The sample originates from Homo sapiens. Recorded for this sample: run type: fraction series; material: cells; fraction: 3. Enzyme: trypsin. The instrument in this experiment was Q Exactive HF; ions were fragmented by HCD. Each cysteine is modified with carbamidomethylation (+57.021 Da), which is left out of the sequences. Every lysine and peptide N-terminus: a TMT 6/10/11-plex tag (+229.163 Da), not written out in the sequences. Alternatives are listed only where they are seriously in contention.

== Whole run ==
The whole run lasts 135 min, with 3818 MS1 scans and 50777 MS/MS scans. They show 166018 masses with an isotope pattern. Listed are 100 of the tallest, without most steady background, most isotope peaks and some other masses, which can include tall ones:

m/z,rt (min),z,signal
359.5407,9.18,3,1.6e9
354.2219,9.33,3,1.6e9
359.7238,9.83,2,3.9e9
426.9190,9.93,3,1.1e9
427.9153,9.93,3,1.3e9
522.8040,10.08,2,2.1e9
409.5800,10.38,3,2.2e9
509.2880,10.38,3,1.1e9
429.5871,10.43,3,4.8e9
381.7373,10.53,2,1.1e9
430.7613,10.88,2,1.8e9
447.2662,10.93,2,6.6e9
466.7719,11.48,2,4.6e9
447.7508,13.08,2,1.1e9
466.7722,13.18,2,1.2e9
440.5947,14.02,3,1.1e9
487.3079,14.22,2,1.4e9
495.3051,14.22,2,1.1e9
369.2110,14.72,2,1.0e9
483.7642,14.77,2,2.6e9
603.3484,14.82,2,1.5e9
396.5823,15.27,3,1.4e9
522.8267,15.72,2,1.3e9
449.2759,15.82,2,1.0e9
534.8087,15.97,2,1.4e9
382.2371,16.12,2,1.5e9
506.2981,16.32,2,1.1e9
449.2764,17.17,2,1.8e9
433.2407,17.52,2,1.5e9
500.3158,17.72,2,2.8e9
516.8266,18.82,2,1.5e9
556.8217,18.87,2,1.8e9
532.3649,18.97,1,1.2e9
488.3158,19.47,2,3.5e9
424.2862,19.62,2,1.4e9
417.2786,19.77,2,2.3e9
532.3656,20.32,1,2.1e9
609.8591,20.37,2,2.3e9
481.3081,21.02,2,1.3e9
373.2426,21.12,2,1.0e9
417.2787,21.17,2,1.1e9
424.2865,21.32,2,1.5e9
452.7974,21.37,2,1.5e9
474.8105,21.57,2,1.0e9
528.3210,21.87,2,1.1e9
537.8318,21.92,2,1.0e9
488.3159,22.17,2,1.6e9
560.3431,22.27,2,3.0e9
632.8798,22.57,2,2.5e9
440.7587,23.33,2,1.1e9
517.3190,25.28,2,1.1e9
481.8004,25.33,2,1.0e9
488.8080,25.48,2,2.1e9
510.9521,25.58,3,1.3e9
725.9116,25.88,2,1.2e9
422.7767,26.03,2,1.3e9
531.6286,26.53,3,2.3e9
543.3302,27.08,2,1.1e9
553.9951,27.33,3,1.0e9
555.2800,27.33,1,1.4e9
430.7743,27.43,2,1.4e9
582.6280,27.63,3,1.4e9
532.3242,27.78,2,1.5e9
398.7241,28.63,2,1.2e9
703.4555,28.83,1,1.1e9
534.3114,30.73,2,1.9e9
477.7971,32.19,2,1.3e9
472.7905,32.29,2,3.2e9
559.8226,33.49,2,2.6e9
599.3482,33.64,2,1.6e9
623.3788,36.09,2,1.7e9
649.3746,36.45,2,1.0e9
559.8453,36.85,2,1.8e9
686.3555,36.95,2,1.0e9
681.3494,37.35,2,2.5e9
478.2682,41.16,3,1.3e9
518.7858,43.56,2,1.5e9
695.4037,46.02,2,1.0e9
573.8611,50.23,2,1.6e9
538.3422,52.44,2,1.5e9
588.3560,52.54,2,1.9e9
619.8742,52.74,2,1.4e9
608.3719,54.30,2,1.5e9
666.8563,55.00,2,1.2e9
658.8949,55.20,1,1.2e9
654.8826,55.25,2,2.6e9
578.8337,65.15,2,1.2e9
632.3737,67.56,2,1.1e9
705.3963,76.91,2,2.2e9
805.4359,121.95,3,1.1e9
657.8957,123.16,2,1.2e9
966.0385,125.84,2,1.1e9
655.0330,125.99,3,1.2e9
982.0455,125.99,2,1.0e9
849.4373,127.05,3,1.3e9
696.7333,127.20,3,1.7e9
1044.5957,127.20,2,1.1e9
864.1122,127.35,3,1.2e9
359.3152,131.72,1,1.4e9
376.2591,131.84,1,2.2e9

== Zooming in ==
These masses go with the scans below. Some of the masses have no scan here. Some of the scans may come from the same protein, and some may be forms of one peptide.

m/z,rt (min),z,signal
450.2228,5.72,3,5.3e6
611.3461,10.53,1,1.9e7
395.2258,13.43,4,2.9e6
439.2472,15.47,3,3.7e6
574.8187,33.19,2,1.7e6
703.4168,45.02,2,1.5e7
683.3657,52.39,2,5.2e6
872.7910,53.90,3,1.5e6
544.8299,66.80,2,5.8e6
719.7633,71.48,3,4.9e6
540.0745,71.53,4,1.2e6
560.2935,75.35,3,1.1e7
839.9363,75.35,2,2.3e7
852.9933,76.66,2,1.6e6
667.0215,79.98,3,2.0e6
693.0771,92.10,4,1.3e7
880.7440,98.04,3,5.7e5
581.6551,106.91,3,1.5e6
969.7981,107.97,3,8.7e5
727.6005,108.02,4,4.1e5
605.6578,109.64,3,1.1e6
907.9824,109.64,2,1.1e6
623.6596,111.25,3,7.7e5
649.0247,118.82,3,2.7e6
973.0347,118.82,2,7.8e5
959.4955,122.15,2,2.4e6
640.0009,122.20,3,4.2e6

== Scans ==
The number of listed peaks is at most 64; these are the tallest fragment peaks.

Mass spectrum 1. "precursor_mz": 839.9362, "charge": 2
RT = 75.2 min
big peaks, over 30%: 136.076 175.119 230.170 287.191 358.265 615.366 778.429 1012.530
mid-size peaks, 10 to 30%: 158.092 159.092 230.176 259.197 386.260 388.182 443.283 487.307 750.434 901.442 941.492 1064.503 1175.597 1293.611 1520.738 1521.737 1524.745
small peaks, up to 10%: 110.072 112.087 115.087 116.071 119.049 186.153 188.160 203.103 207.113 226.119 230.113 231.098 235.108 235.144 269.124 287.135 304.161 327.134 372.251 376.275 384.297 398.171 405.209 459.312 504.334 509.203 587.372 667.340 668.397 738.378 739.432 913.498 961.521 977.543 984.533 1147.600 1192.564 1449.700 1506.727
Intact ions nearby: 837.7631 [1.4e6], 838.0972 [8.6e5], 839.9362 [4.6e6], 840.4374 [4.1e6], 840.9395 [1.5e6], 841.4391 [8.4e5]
Ion assignments: y1 +R = 175.12 | y2 +E = 304.16 | y3 +T = 405.21 | y5 +YV = 667.34 | y6 +A = 738.38 | y7 +Y = 901.44 | y8 +Y = 1064.50 | y9 +Q = 1192.56 | y10 +T = 1293.61 | b1 +G = 287.19 | b2 +V = 386.26 | b3 +T = 487.31 | b4 +Q = 615.37 | b5 +Y = 778.43 | b6 +Y = 941.49 | b7 +A = 1012.53 | b8 +Y = 1175.60 | y1-NH3 = 158.09 | y2-NH3 = 287.14 | y3-NH3 = 388.18 | a1 = 259.20 | a2 = 358.27 | a3 = 459.31 | a4 = 587.37 | a5 = 750.43 | a6 = 913.50 | a7 = 984.53 | a8 = 1147.60 | internal TE-CO = 203.10 | internal YA-CO = 207.11 | internal TQ = 230.11 | internal TE = 231.10 | internal YA = 235.11 | internal YY = 327.13 | internal YYA = 398.17 | Imm-R-NH3 = 112.09 | Imm-Y = 136.08 | intact tag = 230.17
Rank 1: GVTQYYAYVTER (confidence 99%)
From: Probable ATP-dependent RNA helicase DDX6 (DDX6, P26196)

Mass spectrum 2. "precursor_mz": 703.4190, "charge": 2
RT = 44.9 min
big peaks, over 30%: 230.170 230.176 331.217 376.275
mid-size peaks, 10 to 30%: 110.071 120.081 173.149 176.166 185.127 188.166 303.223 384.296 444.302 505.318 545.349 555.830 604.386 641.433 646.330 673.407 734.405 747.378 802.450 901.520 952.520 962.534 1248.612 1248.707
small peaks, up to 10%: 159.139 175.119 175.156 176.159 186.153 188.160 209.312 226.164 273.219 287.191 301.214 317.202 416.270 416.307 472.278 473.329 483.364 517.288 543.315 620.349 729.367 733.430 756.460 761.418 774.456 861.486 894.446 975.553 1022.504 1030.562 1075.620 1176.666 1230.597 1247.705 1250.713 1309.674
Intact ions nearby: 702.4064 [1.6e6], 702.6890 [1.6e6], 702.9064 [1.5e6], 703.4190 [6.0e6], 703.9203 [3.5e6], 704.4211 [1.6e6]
Ion assignments: y1 +K = 376.28 | y2 +E = 505.32 | y3 +V = 604.39 | y4 +E = 733.43 | y5 +Q = 861.49 | y6 +T = 962.53 | y7 +L = 1075.62 | b1 +T = 331.22 | b2 +L = 444.30 | b3 +T = 545.35 | b4 +Q = 673.41 | b5 +E = 802.45 | b6 +V = 901.52 | b7 +E = 1030.56 | a1 = 303.22 | a2 = 416.31 | a5 = 774.46 | intact tag = 230.17
Rank 1: TLTQEVEK (confidence 99%)
From: ETS-related transcription factor Elf-1 (ELF1, P32519)

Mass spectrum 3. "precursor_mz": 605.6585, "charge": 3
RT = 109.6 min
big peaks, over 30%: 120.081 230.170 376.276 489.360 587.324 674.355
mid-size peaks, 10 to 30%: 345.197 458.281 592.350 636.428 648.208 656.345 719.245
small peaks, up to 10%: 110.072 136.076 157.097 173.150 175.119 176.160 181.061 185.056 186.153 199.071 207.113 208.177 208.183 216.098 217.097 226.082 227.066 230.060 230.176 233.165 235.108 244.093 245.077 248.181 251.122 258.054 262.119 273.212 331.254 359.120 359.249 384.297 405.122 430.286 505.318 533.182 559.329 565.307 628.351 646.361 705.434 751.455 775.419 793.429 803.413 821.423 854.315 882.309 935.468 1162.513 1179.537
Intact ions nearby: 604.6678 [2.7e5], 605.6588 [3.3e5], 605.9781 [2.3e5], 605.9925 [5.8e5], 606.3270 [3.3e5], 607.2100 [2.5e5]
Ion assignments: y1 +K = 376.28 | y2 +L = 489.36 | y3 +F = 636.43 | y4 +D = 751.46 | b1 +D = 345.20 | b2 +L = 458.28 | b3 +E = 587.32 | b4 +S = 674.36 | b5 +F = 821.42 | b6 +N = 935.47 | b8 +ED = 1179.54 | y1-NH3 = 359.25 | b4-H2O = 656.35 | b5-H2O = 803.41 | b8-NH3 = 1162.51 | a2 = 430.29 | a3 = 559.33 | a4 = 646.36 | a5 = 793.43 | internal SF-CO = 207.11 | internal NE-CO = 216.10 | internal SF-H2O = 217.10 | internal NE-H2O = 226.08 | internal ED-H2O = 227.07 | internal SF = 235.11 | internal NE = 244.09 | internal ED = 245.08 | internal FN = 262.12 | internal NED = 359.12 | Imm-F = 120.08 | intact tag = 230.17
Rank 1: DLESFNEDFLK (confidence 99%)
From: N-alpha-acetyltransferase 16, NatA auxiliary subunit (NAA16, Q6N069)

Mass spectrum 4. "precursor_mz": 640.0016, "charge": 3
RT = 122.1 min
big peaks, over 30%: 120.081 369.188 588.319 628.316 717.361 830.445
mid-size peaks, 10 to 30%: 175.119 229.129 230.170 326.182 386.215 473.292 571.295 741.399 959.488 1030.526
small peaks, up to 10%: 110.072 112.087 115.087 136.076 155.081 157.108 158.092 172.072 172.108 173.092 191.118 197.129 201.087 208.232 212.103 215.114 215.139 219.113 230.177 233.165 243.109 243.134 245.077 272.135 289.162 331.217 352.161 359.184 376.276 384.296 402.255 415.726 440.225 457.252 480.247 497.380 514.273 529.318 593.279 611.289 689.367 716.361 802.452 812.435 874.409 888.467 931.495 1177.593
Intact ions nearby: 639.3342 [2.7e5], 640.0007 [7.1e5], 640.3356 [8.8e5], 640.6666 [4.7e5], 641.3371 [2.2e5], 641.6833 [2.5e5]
Ion assignments: y1 +R = 175.12 | y3 +GG = 289.16 | y4 +P = 386.22 | y5 +A = 457.25 | y5²⁺ = 229.13 | y6 +G = 514.27 | y7 +G = 571.30 | y8 +G = 628.32 | y9 +L = 741.40 | y10 +F = 888.47 | b1 +T = 331.22 | b2 +A = 402.26 | b3 +A = 473.29 | b4 +D = 588.32 | b5 +E = 717.36 | b6 +L = 830.45 | b7 +E = 959.49 | b8 +A = 1030.53 | b9 +F = 1177.59 | y1-H2O = 157.11 | y1-NH3 = 158.09 | y2-NH3 = 215.11 | y3-NH3 = 272.14 | y4-NH3 = 369.19 | y5-NH3 = 440.23 | y8-NH3 = 611.29 | b6-H2O = 812.44 | a5 = 689.37 | a6 = 802.45 | a7 = 931.50 | internal PG = 155.08 | internal GGG = 172.07 | internal EA-CO = 173.09 | internal AF-CO = 191.12 | internal EA = 201.09 | internal PGG = 212.10 | internal EL-CO = 215.14 | internal AF = 219.11 | internal GGGA = 243.11 | internal EL = 243.13 | internal DE = 245.08 | Imm-R-NH3 = 112.09 | Imm-F = 120.08 | intact tag = 230.17
Rank 1: TAADELEAFLGGGAPGGR (confidence 99%)
From: Rab-like protein 6 (RABL6, Q3YEC7)

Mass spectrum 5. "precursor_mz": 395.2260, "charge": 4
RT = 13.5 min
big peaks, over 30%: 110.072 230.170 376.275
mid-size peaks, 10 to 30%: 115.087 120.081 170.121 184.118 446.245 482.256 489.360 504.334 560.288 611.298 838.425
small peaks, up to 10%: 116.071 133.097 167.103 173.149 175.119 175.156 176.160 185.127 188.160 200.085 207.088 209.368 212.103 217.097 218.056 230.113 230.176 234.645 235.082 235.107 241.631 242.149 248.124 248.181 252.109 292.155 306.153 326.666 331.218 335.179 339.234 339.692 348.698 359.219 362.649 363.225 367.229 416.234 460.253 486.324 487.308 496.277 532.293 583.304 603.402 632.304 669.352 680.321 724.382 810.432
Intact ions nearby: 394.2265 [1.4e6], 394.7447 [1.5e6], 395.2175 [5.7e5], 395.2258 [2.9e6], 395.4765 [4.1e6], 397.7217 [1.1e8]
Ion assignments: y1 +K = 376.28 | y2 +Q = 504.33 | y3 +V = 603.40 | b1 +H = 367.23 | b1²⁺ = 184.12 | b2 +D = 482.26 | b2²⁺ = 241.63 | b3 +E = 611.30 | b3²⁺ = 306.15 | b4 +I = 724.38 | b5 +N = 838.43 | y2-H2O = 486.32 | y2-NH3 = 487.31 | a1 = 339.23 | a3 = 583.30 | a5 = 810.43 | internal NH = 252.11 | Imm-H = 110.07 | intact tag = 230.17
Rank 1: HDEINHVQK (confidence 99%)
From: Histone acetyltransferase KAT8 (KAT8, Q9H7Z6)

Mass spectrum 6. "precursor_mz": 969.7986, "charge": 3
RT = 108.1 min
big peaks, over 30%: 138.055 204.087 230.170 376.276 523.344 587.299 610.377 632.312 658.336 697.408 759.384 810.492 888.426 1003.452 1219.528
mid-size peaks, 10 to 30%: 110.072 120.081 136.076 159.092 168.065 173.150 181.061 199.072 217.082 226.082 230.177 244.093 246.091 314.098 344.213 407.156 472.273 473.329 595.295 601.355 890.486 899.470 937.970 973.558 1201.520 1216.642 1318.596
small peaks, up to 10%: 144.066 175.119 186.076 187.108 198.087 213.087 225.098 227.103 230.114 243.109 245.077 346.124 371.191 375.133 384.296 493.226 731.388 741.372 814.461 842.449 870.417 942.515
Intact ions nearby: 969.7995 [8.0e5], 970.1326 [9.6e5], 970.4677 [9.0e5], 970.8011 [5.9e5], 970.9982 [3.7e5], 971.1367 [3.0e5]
Ion assignments: y1 +K = 376.28 | y2 +F = 523.34 | y3 +S = 610.38 | y4 +S = 697.41 | y5 +L = 810.49 | y6 +Y = 973.56 | y8 +NE = 1216.64 | b1 +N = 344.21 | b2 +Q = 472.27 | b3 +D = 587.30 | b4 +A = 658.34 | b5 +T = 759.38 | b6 +E = 888.43 | b7 +D = 1003.45 | b9 +TD = 1219.53 | b10 +V = 1318.60 | b5-H2O = 741.37 | b6-H2O = 870.42 | b9-H2O = 1201.52 | a5 = 731.39 | internal DT-H2O = 199.07 | internal DT = 217.08 | internal QN = 243.11 | internal QD = 244.09 | internal ED = 245.08 | internal NM = 246.09 | internal TED = 346.12 | internal MNE = 375.13 | internal NEY = 407.16 | internal EYLS = 493.23 | Imm-F = 120.08 | Imm-Y = 136.08 | intact tag = 230.17
Rank 1: NQDATEDTDVQNMNEYLSSFK (confidence 99%)
From: Chromodomain-helicase-DNA-binding protein 3 (CHD3, Q12873)

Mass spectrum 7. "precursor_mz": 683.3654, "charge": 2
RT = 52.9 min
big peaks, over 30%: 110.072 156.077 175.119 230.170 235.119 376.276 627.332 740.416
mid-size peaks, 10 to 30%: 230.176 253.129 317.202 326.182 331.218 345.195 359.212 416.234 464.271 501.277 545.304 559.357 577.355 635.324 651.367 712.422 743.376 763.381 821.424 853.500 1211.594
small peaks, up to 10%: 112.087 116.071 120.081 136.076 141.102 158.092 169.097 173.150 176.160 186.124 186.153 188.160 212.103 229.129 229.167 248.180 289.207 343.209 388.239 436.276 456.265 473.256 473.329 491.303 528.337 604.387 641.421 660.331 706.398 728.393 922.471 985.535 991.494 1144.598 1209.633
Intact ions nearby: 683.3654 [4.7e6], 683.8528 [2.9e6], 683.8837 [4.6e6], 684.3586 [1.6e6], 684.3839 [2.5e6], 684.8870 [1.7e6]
Ion assignments: y1 +R = 175.12 | y3 +PA = 343.21 | y5 +TT = 545.30 | y6 +D = 660.33 | b1 +S = 317.20 | b2 +F = 464.27 | b3 +L = 577.36 | b4 +E = 706.40 | b5 +D = 821.42 | b6 +T = 922.47 | y1-NH3 = 158.09 | y2-NH3 = 229.13 | y3-NH3 = 326.18 | a1 = 289.21 | a2 = 436.28 | Imm-R-NH3 = 112.09 | Imm-F = 120.08 | intact tag = 230.17
Rank 1: SFLEDTTPAR (confidence 99%)
From: Rab-like protein 6 (RABL6, Q3YEC7)
Likely also present: EFEQIDK/2 at m/z 683.88, with y1 = 376.28 | y2 = 491.30 | y3 = 604.39 | b3 = 635.32 | b4 = 763.38 | b6 = 991.49

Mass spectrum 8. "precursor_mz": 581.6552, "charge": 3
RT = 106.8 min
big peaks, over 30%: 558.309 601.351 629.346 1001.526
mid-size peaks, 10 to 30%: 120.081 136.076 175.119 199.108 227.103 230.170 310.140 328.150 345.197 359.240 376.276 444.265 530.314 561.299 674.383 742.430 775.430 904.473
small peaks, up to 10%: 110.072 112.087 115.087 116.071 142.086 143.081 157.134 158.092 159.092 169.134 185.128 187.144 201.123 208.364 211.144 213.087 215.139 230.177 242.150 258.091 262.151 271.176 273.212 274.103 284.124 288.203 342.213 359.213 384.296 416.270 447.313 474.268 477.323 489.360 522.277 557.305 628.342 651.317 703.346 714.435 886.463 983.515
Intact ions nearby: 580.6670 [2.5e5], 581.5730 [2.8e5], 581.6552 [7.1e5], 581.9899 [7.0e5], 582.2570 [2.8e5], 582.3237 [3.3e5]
Ion assignments: y1 +R = 175.12 | y2 +L = 288.20 | y3 +A = 359.24 | y4 +D = 474.27 | y5 +S = 561.30 | y6 +L = 674.38 | y7 +T = 775.43 | y8 +E = 904.47 | y9 +P = 1001.53 | b1 +D = 345.20 | b2 +V = 444.27 | b3 +N = 558.31 | b4 +A = 629.35 | b5 +L = 742.43 | y1-NH3 = 158.09 | y2-NH3 = 271.18 | y3-NH3 = 342.21 | y8-H2O = 886.46 | y9-H2O = 983.52 | a2 = 416.27 | a3 = 530.31 | a4 = 601.35 | a5 = 714.44 | internal AL-CO = 157.13 | internal AL = 185.13 | internal TL-CO = 187.14 | internal PE-CO = 199.11 | internal LS = 201.12 | internal LP = 211.14 | internal TL = 215.14 | internal PE = 227.10 | internal SDA = 274.10 | internal PET-H2O = 310.14 | internal PET = 328.15 | Imm-R-NH3 = 112.09 | intact tag = 230.17
Rank 1: DVNALPETLSDALR (confidence 99%)
From: Midasin (MDN1, Q9NU22)

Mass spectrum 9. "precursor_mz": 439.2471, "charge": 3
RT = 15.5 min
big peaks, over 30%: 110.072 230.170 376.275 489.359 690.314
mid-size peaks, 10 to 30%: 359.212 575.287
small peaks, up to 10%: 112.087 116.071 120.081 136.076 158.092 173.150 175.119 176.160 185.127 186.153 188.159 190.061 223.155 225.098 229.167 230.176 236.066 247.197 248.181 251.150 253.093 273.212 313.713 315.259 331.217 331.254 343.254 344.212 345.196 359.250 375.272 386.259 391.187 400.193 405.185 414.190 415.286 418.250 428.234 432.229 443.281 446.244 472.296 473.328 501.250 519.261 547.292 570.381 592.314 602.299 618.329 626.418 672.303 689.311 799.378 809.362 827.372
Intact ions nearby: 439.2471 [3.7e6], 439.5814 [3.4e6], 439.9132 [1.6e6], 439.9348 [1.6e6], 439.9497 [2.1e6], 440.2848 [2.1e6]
Ion assignments: y1 +K = 376.28 | y2 +L = 489.36 | y3 +H = 626.42 | y3²⁺ = 313.71 | b1 +E = 359.21 | b2 +S = 446.24 | b3 +E = 575.29 | b4 +D = 690.31 | b5 +H = 827.37 | b5²⁺ = 414.19 | y1-NH3 = 359.25 | b2-H2O = 428.23 | b4-H2O = 672.30 | b5-H2O = 809.36 | b5-H2O²⁺ = 405.19 | a1 = 331.22 | a2 = 418.25 | a3 = 547.29 | a5 = 799.38 | internal HL-CO = 223.16 | internal DH-CO = 225.10 | internal HL = 251.15 | internal DH = 253.09 | Imm-H = 110.07 | intact tag = 230.17
Rank 1: ESEDHLK (confidence 99%)
From: ETS-related transcription factor Elf-1 (ELF1, P32519)

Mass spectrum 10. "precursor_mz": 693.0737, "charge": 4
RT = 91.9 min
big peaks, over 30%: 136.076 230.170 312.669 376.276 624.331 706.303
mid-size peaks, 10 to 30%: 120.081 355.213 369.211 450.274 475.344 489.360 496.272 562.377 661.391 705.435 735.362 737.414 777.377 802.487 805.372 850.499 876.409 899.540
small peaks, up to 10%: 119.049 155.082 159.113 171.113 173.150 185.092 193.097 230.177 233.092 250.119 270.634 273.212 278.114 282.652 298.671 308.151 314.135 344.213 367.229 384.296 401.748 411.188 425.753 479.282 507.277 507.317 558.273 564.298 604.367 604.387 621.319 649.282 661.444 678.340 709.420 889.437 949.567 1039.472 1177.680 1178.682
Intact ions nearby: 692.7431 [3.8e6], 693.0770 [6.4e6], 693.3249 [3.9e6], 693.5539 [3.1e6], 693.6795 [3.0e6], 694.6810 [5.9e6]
Ion assignments: -
Rank 1: no peptide assigned
A peptide near this m/z would explain some peaks: HEQILVLDPPTDLK/3 at m/z 692.74, with y1 = 376.28 | y2 = 489.36 | b2 = 496.27 | y3 = 604.39 | b3 = 624.33 | y4 = 705.44 | b4 = 737.41 | y5 = 802.49 | b5 = 850.50 | y6 = 899.54 | b6 = 949.57 | b8 = 1177.68

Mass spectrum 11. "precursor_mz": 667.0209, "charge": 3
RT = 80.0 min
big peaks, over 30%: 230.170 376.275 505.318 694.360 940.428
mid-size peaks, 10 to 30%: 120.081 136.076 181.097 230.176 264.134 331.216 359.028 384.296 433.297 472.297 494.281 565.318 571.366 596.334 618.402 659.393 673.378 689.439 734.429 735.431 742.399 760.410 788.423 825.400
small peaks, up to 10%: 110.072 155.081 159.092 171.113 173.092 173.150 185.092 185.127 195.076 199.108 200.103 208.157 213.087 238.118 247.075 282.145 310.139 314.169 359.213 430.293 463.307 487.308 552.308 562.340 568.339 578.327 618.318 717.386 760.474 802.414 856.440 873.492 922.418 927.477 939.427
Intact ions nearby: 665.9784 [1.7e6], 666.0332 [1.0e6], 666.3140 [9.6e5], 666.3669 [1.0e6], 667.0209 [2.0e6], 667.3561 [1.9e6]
Ion assignments: y1 +K = 376.28 | y2 +E = 505.32 | y3 +L = 618.40 | y4 +A = 689.44 | y5 +A = 760.47 | b1 +T = 331.22 | b2 +Y = 494.28 | b3 +A = 565.32 | b4 +E = 694.36 | b5 +M = 825.40 | b6 +D = 940.43 | y2-H2O = 487.31 | b6-H2O = 922.42 | internal TA-H2O = 155.08 | internal PT-CO = 171.11 | internal TA = 173.09 | internal PT-H2O = 181.10 | internal DP-CO = 185.09 | internal AL = 185.13 | internal PT = 199.11 | internal DP = 213.09 | internal MD = 247.08 | internal ALE = 314.17 | Imm-Y = 136.08 | intact tag = 230.17
Rank 1: TYAEMDPTTAALEK (confidence 99%)
From: Histone acetyltransferase KAT8 (KAT8, Q9H7Z6)

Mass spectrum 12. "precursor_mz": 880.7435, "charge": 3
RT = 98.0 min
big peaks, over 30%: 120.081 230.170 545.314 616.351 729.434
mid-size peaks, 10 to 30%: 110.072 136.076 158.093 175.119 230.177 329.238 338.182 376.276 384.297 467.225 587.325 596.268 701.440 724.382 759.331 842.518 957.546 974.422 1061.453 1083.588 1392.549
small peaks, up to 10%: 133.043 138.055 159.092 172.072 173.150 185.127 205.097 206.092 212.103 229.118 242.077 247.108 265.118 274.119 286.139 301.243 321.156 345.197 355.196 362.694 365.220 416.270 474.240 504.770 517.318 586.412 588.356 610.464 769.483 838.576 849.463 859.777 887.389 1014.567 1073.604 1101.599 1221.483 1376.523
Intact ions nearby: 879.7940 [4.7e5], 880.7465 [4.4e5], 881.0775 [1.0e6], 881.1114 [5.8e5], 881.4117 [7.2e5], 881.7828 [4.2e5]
Ion assignments: y1 +R = 175.12 | y2 +Y = 338.18 | y3 +E = 467.23 | y4 +E = 596.27 | y5 +Y = 759.33 | y6 +Q = 887.39 | y7 +S = 974.42 | y8 +S = 1061.45 | y9 +C = 1221.48 | y11 +GN = 1392.55 | b1 +V = 329.24 | b2 +S = 416.27 | b3 +E = 545.31 | b4 +A = 616.35 | b5 +L = 729.43 | b6 +L = 842.52 | b7 +D = 957.55 | b8 +G = 1014.57 | b9 +S = 1101.60 | y1-NH3 = 158.09 | y2-NH3 = 321.16 | b9-H2O = 1083.59 | a1 = 301.24 | a3 = 517.32 | a4 = 588.36 | a5 = 701.44 | a9 = 1073.60 | internal GN = 172.07 | internal AL = 185.13 | internal FG = 205.10 | internal LD = 229.12 | internal LDG = 286.14 | Imm-F = 120.08 | Imm-C(cam) = 133.04 | Imm-Y = 136.08 | intact tag = 230.17
Rank 1: VSEALLDGSFGNCSSQYEEYR (confidence 99%)
From: N-alpha-acetyltransferase 16, NatA auxiliary subunit (NAA16, Q6N069)

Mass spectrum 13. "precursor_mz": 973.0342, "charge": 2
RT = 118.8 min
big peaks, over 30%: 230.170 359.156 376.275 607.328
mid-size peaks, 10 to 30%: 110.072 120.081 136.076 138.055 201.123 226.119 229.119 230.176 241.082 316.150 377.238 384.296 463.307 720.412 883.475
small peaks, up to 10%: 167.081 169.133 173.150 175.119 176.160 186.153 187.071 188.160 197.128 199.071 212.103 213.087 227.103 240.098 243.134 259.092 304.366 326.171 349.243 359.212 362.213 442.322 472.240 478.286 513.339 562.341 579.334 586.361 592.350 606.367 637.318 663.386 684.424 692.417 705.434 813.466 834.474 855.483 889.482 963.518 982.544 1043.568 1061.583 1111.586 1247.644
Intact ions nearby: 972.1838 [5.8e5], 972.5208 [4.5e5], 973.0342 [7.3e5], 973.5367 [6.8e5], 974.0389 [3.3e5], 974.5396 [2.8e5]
Ion assignments: y1 +K = 376.28 | y2 +S = 463.31 | y3 +E = 592.35 | y4 +L = 705.43 | y5 +E = 834.47 | y6 +E = 963.52 | b1 +F = 377.24 | b2 +T = 478.29 | b3 +E = 607.33 | b4 +L = 720.41 | b5 +Y = 883.48 | b6 +V = 982.54 | b7 +E = 1111.59 | a1 = 349.24 | a3 = 579.33 | a4 = 692.42 | a5 = 855.48 | Imm-F = 120.08 | Imm-Y = 136.08 | intact tag = 230.17
Rank 1: FTELYVEELESK (confidence 99%)
From: Midasin (MDN1, Q9NU22)

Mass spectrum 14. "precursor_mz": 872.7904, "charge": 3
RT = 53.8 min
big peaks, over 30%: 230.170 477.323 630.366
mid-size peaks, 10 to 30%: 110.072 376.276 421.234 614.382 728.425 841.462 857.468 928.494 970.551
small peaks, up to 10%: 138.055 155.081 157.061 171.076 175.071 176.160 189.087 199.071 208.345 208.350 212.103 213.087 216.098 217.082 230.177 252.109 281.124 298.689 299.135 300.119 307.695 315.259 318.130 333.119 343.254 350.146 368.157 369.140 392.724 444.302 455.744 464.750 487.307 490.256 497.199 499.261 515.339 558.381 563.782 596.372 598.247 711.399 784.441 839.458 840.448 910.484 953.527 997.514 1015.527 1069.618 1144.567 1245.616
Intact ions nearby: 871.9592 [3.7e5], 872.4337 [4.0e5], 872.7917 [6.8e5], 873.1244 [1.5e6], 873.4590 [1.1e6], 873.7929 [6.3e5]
Ion assignments: y1 +K = 376.28 | y2 +T = 477.32 | y3 +H = 614.38 | y3²⁺ = 307.70 | y4 +N = 728.43 | y5 +E = 857.47 | y6 +L = 970.55 | y7 +V = 1069.62 | b1 +L = 343.25 | b2 +T = 444.30 | b3 +A = 515.34 | b4 +D = 630.37 | b6 +PG = 784.44 | b7 +G = 841.46 | b8 +S = 928.49 | b9 +S = 1015.53 | b10 +E = 1144.57 | b11 +T = 1245.62 | y3-H2O = 596.37 | y3-H2O²⁺ = 298.69 | y4-NH3 = 711.40 | y5-H2O = 839.46 | y5-NH3 = 840.45 | y6-NH3 = 953.53 | b8-H2O = 910.48 | b9-H2O = 997.51 | a1 = 315.26 | internal PG = 155.08 | internal SS-H2O = 157.06 | internal TS-H2O = 171.08 | internal SS = 175.07 | internal TS = 189.09 | internal SE-H2O = 199.07 | internal PGG = 212.10 | internal DP = 213.09 | internal SQ = 216.10 | internal SE = 217.08 | internal NH = 252.11 | internal PGGS = 299.14 | internal SET-H2O = 300.12 | internal SET = 318.13 | Imm-H = 110.07 | intact tag = 230.17
Rank 1: LTADPGGSSETSSQVLENHTK (confidence 99%)
From: DNA repair protein complementing XP-C cells (XPC, Q01831)

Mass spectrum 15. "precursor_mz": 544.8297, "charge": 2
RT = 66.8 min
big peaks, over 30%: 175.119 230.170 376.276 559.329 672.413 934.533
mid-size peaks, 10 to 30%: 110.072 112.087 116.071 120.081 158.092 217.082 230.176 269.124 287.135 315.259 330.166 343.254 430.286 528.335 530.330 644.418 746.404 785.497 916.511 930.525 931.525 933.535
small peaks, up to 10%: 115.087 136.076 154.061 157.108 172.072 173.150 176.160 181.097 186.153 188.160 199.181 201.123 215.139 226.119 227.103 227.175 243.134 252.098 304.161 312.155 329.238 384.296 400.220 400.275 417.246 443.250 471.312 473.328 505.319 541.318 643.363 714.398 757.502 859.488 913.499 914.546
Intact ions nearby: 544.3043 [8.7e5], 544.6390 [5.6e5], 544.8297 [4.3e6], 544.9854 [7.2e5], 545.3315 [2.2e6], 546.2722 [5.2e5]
Ion assignments: y1 +R = 175.12 | y2 +E = 304.16 | y3 +L = 417.25 | y4 +L = 530.33 | y6 +SE = 746.40 | b1 +I = 343.25 | b2 +S = 430.29 | b3 +E = 559.33 | b4 +L = 672.41 | b5 +L = 785.50 | b6 +E = 914.55 | y1-H2O = 157.11 | y1-NH3 = 158.09 | y2-NH3 = 287.14 | y3-NH3 = 400.22 | b3-H2O = 541.32 | a1 = 315.26 | a4 = 644.42 | a5 = 757.50 | internal LL-CO = 199.18 | internal EL-CO = 215.14 | internal SE = 217.08 | internal LL = 227.18 | internal EL = 243.13 | internal SEL-H2O = 312.16 | internal SEL = 330.17 | internal SELL = 443.25 | Imm-R-NH3 = 112.09 | intact tag = 230.17
Rank 1: ISELLER (confidence 50%); or ISELIER (confidence 35%); or LSEIIER (confidence 10%)
Mass alone cannot separate the I and L versions.
From: Midasin (MDN1, Q9NU22) (or a close relative)

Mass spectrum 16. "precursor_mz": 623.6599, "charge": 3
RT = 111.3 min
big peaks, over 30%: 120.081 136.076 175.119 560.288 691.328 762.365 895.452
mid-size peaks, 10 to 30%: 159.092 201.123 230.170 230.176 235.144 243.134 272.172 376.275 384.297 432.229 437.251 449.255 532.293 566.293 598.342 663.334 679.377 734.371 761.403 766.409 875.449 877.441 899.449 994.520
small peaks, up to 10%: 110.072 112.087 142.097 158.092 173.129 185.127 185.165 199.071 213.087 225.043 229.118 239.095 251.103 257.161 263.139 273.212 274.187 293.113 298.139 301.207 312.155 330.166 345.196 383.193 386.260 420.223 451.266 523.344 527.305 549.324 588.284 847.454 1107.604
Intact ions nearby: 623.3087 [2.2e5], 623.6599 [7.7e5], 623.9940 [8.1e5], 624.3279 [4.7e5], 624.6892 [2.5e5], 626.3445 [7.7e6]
Ion assignments: y1 +R = 175.12 | y2 +V = 274.19 | y3 +Y = 437.25 | y4 +E = 566.29 | y5 +L = 679.38 | y6 +S = 766.41 | y7 +E = 895.45 | y8 +V = 994.52 | y9 +L = 1107.60 | b1 +D = 345.20 | b2 +S = 432.23 | b3 +Q = 560.29 | b4 +M = 691.33 | b5 +A = 762.37 | b6 +L = 875.45 | y1-NH3 = 158.09 | y2-NH3 = 257.16 | y3-NH3 = 420.22 | y7-H2O = 877.44 | a3 = 532.29 | a4 = 663.33 | a5 = 734.37 | a6 = 847.45 | internal SL-CO = 173.13 | internal AL = 185.13 | internal SL = 201.12 | internal VE = 229.12 | internal YV-CO = 235.14 | internal LE = 243.13 | internal YV = 263.14 | internal EY = 293.11 | internal ESL-H2O = 312.16 | internal ESL = 330.17 | Imm-R-NH3 = 112.09 | Imm-Y = 136.08 | intact tag = 230.17
Rank 1: DSQMALVESLEYVR (confidence 99%)
From: Midasin (MDN1, Q9NU22)

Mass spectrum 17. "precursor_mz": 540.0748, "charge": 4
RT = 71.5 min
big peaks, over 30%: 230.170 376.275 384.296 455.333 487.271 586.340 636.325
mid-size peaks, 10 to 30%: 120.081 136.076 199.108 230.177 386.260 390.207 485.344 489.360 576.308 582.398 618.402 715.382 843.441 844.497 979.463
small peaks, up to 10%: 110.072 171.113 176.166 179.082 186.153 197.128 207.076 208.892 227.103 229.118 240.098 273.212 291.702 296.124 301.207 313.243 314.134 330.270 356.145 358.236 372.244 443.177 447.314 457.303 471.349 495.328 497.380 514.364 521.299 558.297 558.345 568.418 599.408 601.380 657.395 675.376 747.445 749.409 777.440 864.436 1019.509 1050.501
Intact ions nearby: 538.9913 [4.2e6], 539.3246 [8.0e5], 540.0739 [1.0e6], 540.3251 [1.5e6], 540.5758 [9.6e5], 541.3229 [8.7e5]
Ion assignments: y1 +K = 376.28 | y2 +I = 489.36 | y3 +E = 618.40 | y4 +E = 747.45 | y5 +P = 844.50 | y6²⁺ +K = 601.38 | b1 +A = 301.21 | b2 +A = 372.24 | b3 +D = 487.27 | b4 +V = 586.34 | b5 +E = 715.38 | b6 +Q = 843.44 | b8²⁺ +LK = 657.40 | y2-H2O = 471.35 | a1 = 273.21 | a4 = 558.35 | internal PEE = 356.15 | internal QLK = 599.41 | intact tag = 230.17
Rank 1: AADVEQLKPEEIK (confidence 99%)
From: Midasin (MDN1, Q9NU22)

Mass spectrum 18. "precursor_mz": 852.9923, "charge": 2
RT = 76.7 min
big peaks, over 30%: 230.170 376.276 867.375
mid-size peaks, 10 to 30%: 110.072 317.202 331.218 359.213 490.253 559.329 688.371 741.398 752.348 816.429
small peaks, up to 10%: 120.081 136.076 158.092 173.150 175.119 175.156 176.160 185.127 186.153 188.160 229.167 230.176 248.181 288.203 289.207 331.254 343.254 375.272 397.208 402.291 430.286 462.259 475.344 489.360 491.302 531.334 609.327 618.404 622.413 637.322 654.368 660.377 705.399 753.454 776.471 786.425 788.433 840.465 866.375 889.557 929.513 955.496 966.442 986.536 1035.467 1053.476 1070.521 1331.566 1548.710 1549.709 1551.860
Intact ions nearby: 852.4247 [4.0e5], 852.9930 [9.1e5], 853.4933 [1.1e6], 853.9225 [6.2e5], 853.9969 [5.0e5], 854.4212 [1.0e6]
Ion assignments: y1 +K = 376.28 | y2 +I = 489.36 | y3 +E = 618.40 | y5 +GT = 776.47 | y6 +L = 889.56 | b1 +S = 317.20 | b2 +I = 430.29 | b3 +E = 559.33 | b4 +E = 688.37 | b5 +Q = 816.43 | b6 +L = 929.51 | b7 +G = 986.54 | a1 = 289.21 | a2 = 402.29 | a3 = 531.33 | a4 = 660.38 | a5 = 788.43 | intact tag = 230.17
Rank 1: SIEEQLGTEIK (confidence 99%)
From: Probable ATP-dependent RNA helicase DDX6 (DDX6, P26196)

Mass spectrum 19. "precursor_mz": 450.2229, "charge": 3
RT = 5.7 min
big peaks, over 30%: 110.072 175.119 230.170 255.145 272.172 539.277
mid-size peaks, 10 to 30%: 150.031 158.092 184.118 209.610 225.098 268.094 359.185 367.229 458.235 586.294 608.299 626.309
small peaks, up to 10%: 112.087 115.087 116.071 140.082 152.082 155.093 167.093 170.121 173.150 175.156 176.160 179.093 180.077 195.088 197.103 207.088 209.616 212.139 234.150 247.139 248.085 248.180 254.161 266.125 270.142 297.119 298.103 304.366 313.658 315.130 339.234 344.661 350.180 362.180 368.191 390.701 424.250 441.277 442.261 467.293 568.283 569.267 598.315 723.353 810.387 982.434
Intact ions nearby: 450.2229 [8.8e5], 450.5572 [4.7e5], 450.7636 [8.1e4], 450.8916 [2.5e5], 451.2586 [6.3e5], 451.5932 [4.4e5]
Ion assignments: y1 +R = 175.12 | b4 = 626.31 | b4²⁺ = 313.66 | b5 +P = 723.35 | b5²⁺ = 362.18 | b6²⁺ +G = 390.70 | y1-NH3 = 158.09 | b4-H2O = 608.30 | a4 = 598.32 | internal GHA = 266.13 | Imm-H = 110.07 | Imm-R-NH3 = 112.09 | intact tag = 230.17
Rank 1: DSGHPGHAEGR (confidence 70%)
From: Probable tRNA (uracil-O(2)-)-methyltransferase (TRMT44, Q8IYL2), if the peptide is right

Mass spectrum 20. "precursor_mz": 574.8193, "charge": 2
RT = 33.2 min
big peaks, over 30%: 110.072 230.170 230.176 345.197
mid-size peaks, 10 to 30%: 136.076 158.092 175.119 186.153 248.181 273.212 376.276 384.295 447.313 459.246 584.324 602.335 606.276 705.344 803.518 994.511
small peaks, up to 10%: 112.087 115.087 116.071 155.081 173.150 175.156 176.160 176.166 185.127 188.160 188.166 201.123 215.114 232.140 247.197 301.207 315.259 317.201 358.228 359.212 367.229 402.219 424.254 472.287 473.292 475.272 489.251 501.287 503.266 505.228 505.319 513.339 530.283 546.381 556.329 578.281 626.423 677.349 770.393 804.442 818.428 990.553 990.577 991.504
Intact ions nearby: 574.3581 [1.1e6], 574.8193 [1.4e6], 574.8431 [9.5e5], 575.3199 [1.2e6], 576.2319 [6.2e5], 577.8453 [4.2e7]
Ion assignments: y1 +R = 175.12 | y2 +G = 232.14 | y7 = 804.44 | b1 +D = 345.20 | b2 +C = 505.23 | b3 +T = 606.28 | b4 +V = 705.34 | b5 +L = 818.43 | y1-NH3 = 158.09 | y2-NH3 = 215.11 | a1 = 317.20 | a3 = 578.28 | a4 = 677.35 | Imm-R-NH3 = 112.09 | intact tag = 230.17
Rank 1: DCTVLVGR (confidence 99%)
From: Midasin (MDN1, Q9NU22)
Likely also present: DGVTVAK/2 at m/z 574.36, with y1 = 376.28 | b2 = 402.22 | y2 = 447.31 | b3 = 501.29 | y3 = 546.38 | b4 = 602.34 | y6 = 803.52

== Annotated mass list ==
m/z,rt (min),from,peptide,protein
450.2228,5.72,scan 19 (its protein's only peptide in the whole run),DSGHPGHAEGR (uncertain),"TRMT44, if the peptide is right (rests on one peptide)"
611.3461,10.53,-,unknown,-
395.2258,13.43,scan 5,HDEINHVQK,KAT8
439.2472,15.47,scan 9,ESEDHLK,ELF1
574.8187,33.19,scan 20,DCTVLVGR,MDN1
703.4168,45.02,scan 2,TLTQEVEK,ELF1
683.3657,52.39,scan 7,SFLEDTTPAR,RABL6
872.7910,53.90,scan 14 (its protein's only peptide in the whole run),LTADPGGSSETSSQVLENHTK,XPC (rests on one peptide)
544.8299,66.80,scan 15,ISELLER (I or L uncertain),MDN1 (or a close relative)
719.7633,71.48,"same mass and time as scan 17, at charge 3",AADVEQLKPEEIK,MDN1
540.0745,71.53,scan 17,AADVEQLKPEEIK,MDN1
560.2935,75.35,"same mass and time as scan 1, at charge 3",GVTQYYAYVTER,DDX6
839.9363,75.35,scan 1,GVTQYYAYVTER,DDX6
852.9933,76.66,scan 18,SIEEQLGTEIK,DDX6
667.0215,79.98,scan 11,TYAEMDPTTAALEK,KAT8
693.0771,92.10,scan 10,unknown,-
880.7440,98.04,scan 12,VSEALLDGSFGNCSSQYEEYR,NAA16
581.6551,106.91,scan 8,DVNALPETLSDALR,MDN1
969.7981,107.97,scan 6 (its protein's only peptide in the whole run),NQDATEDTDVQNMNEYLSSFK,CHD3 (rests on one peptide)
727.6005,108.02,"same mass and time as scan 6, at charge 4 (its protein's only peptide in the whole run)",NQDATEDTDVQNMNEYLSSFK,CHD3 (rests on one peptide)
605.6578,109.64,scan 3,DLESFNEDFLK,NAA16
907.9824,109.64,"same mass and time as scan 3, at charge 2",DLESFNEDFLK,NAA16
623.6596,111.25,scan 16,DSQMALVESLEYVR,MDN1
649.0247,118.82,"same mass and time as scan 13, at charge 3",FTELYVEELESK,MDN1
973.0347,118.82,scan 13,FTELYVEELESK,MDN1
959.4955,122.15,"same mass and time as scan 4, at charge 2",TAADELEAFLGGGAPGGR,RABL6
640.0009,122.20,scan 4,TAADELEAFLGGGAPGGR,RABL6

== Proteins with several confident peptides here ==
- Scans 1 and 18: 2 peptides of Probable ATP-dependent RNA helicase DDX6 (DDX6, P26196). These scans cover residues 308-319 and 448-458 of its 483 residues.
- Scans 2 and 9: 2 peptides of ETS-related transcription factor Elf-1 (ELF1, P32519). These scans cover residues 564-571 and 573-579 of its 619 residues.
- Scans 3 and 12: 2 peptides of N-alpha-acetyltransferase 16, NatA auxiliary subunit (NAA16, Q6N069). These scans cover residues 745-755 and 804-824 of its 864 residues.
- Scans 4 and 7: 2 peptides of Rab-like protein 6 (RABL6, Q3YEC7). These scans cover residues 402-411 and 702-719 of its 729 residues.
- Scans 5 and 11: 2 peptides of Histone acetyltransferase KAT8 (KAT8, Q9H7Z6). These scans cover residues 146-168 of its 458 residues.
- Scans 8, 13, 15, 16, 17 and 20: 6 peptides of Midasin (MDN1, Q9NU22). These scans cover residues 56-63, 902-913, 4454-4467, 4578-4584, 5201-5213 and 5571-5584 of its 5596 residues. 1 of the peptides could also come from a close relative.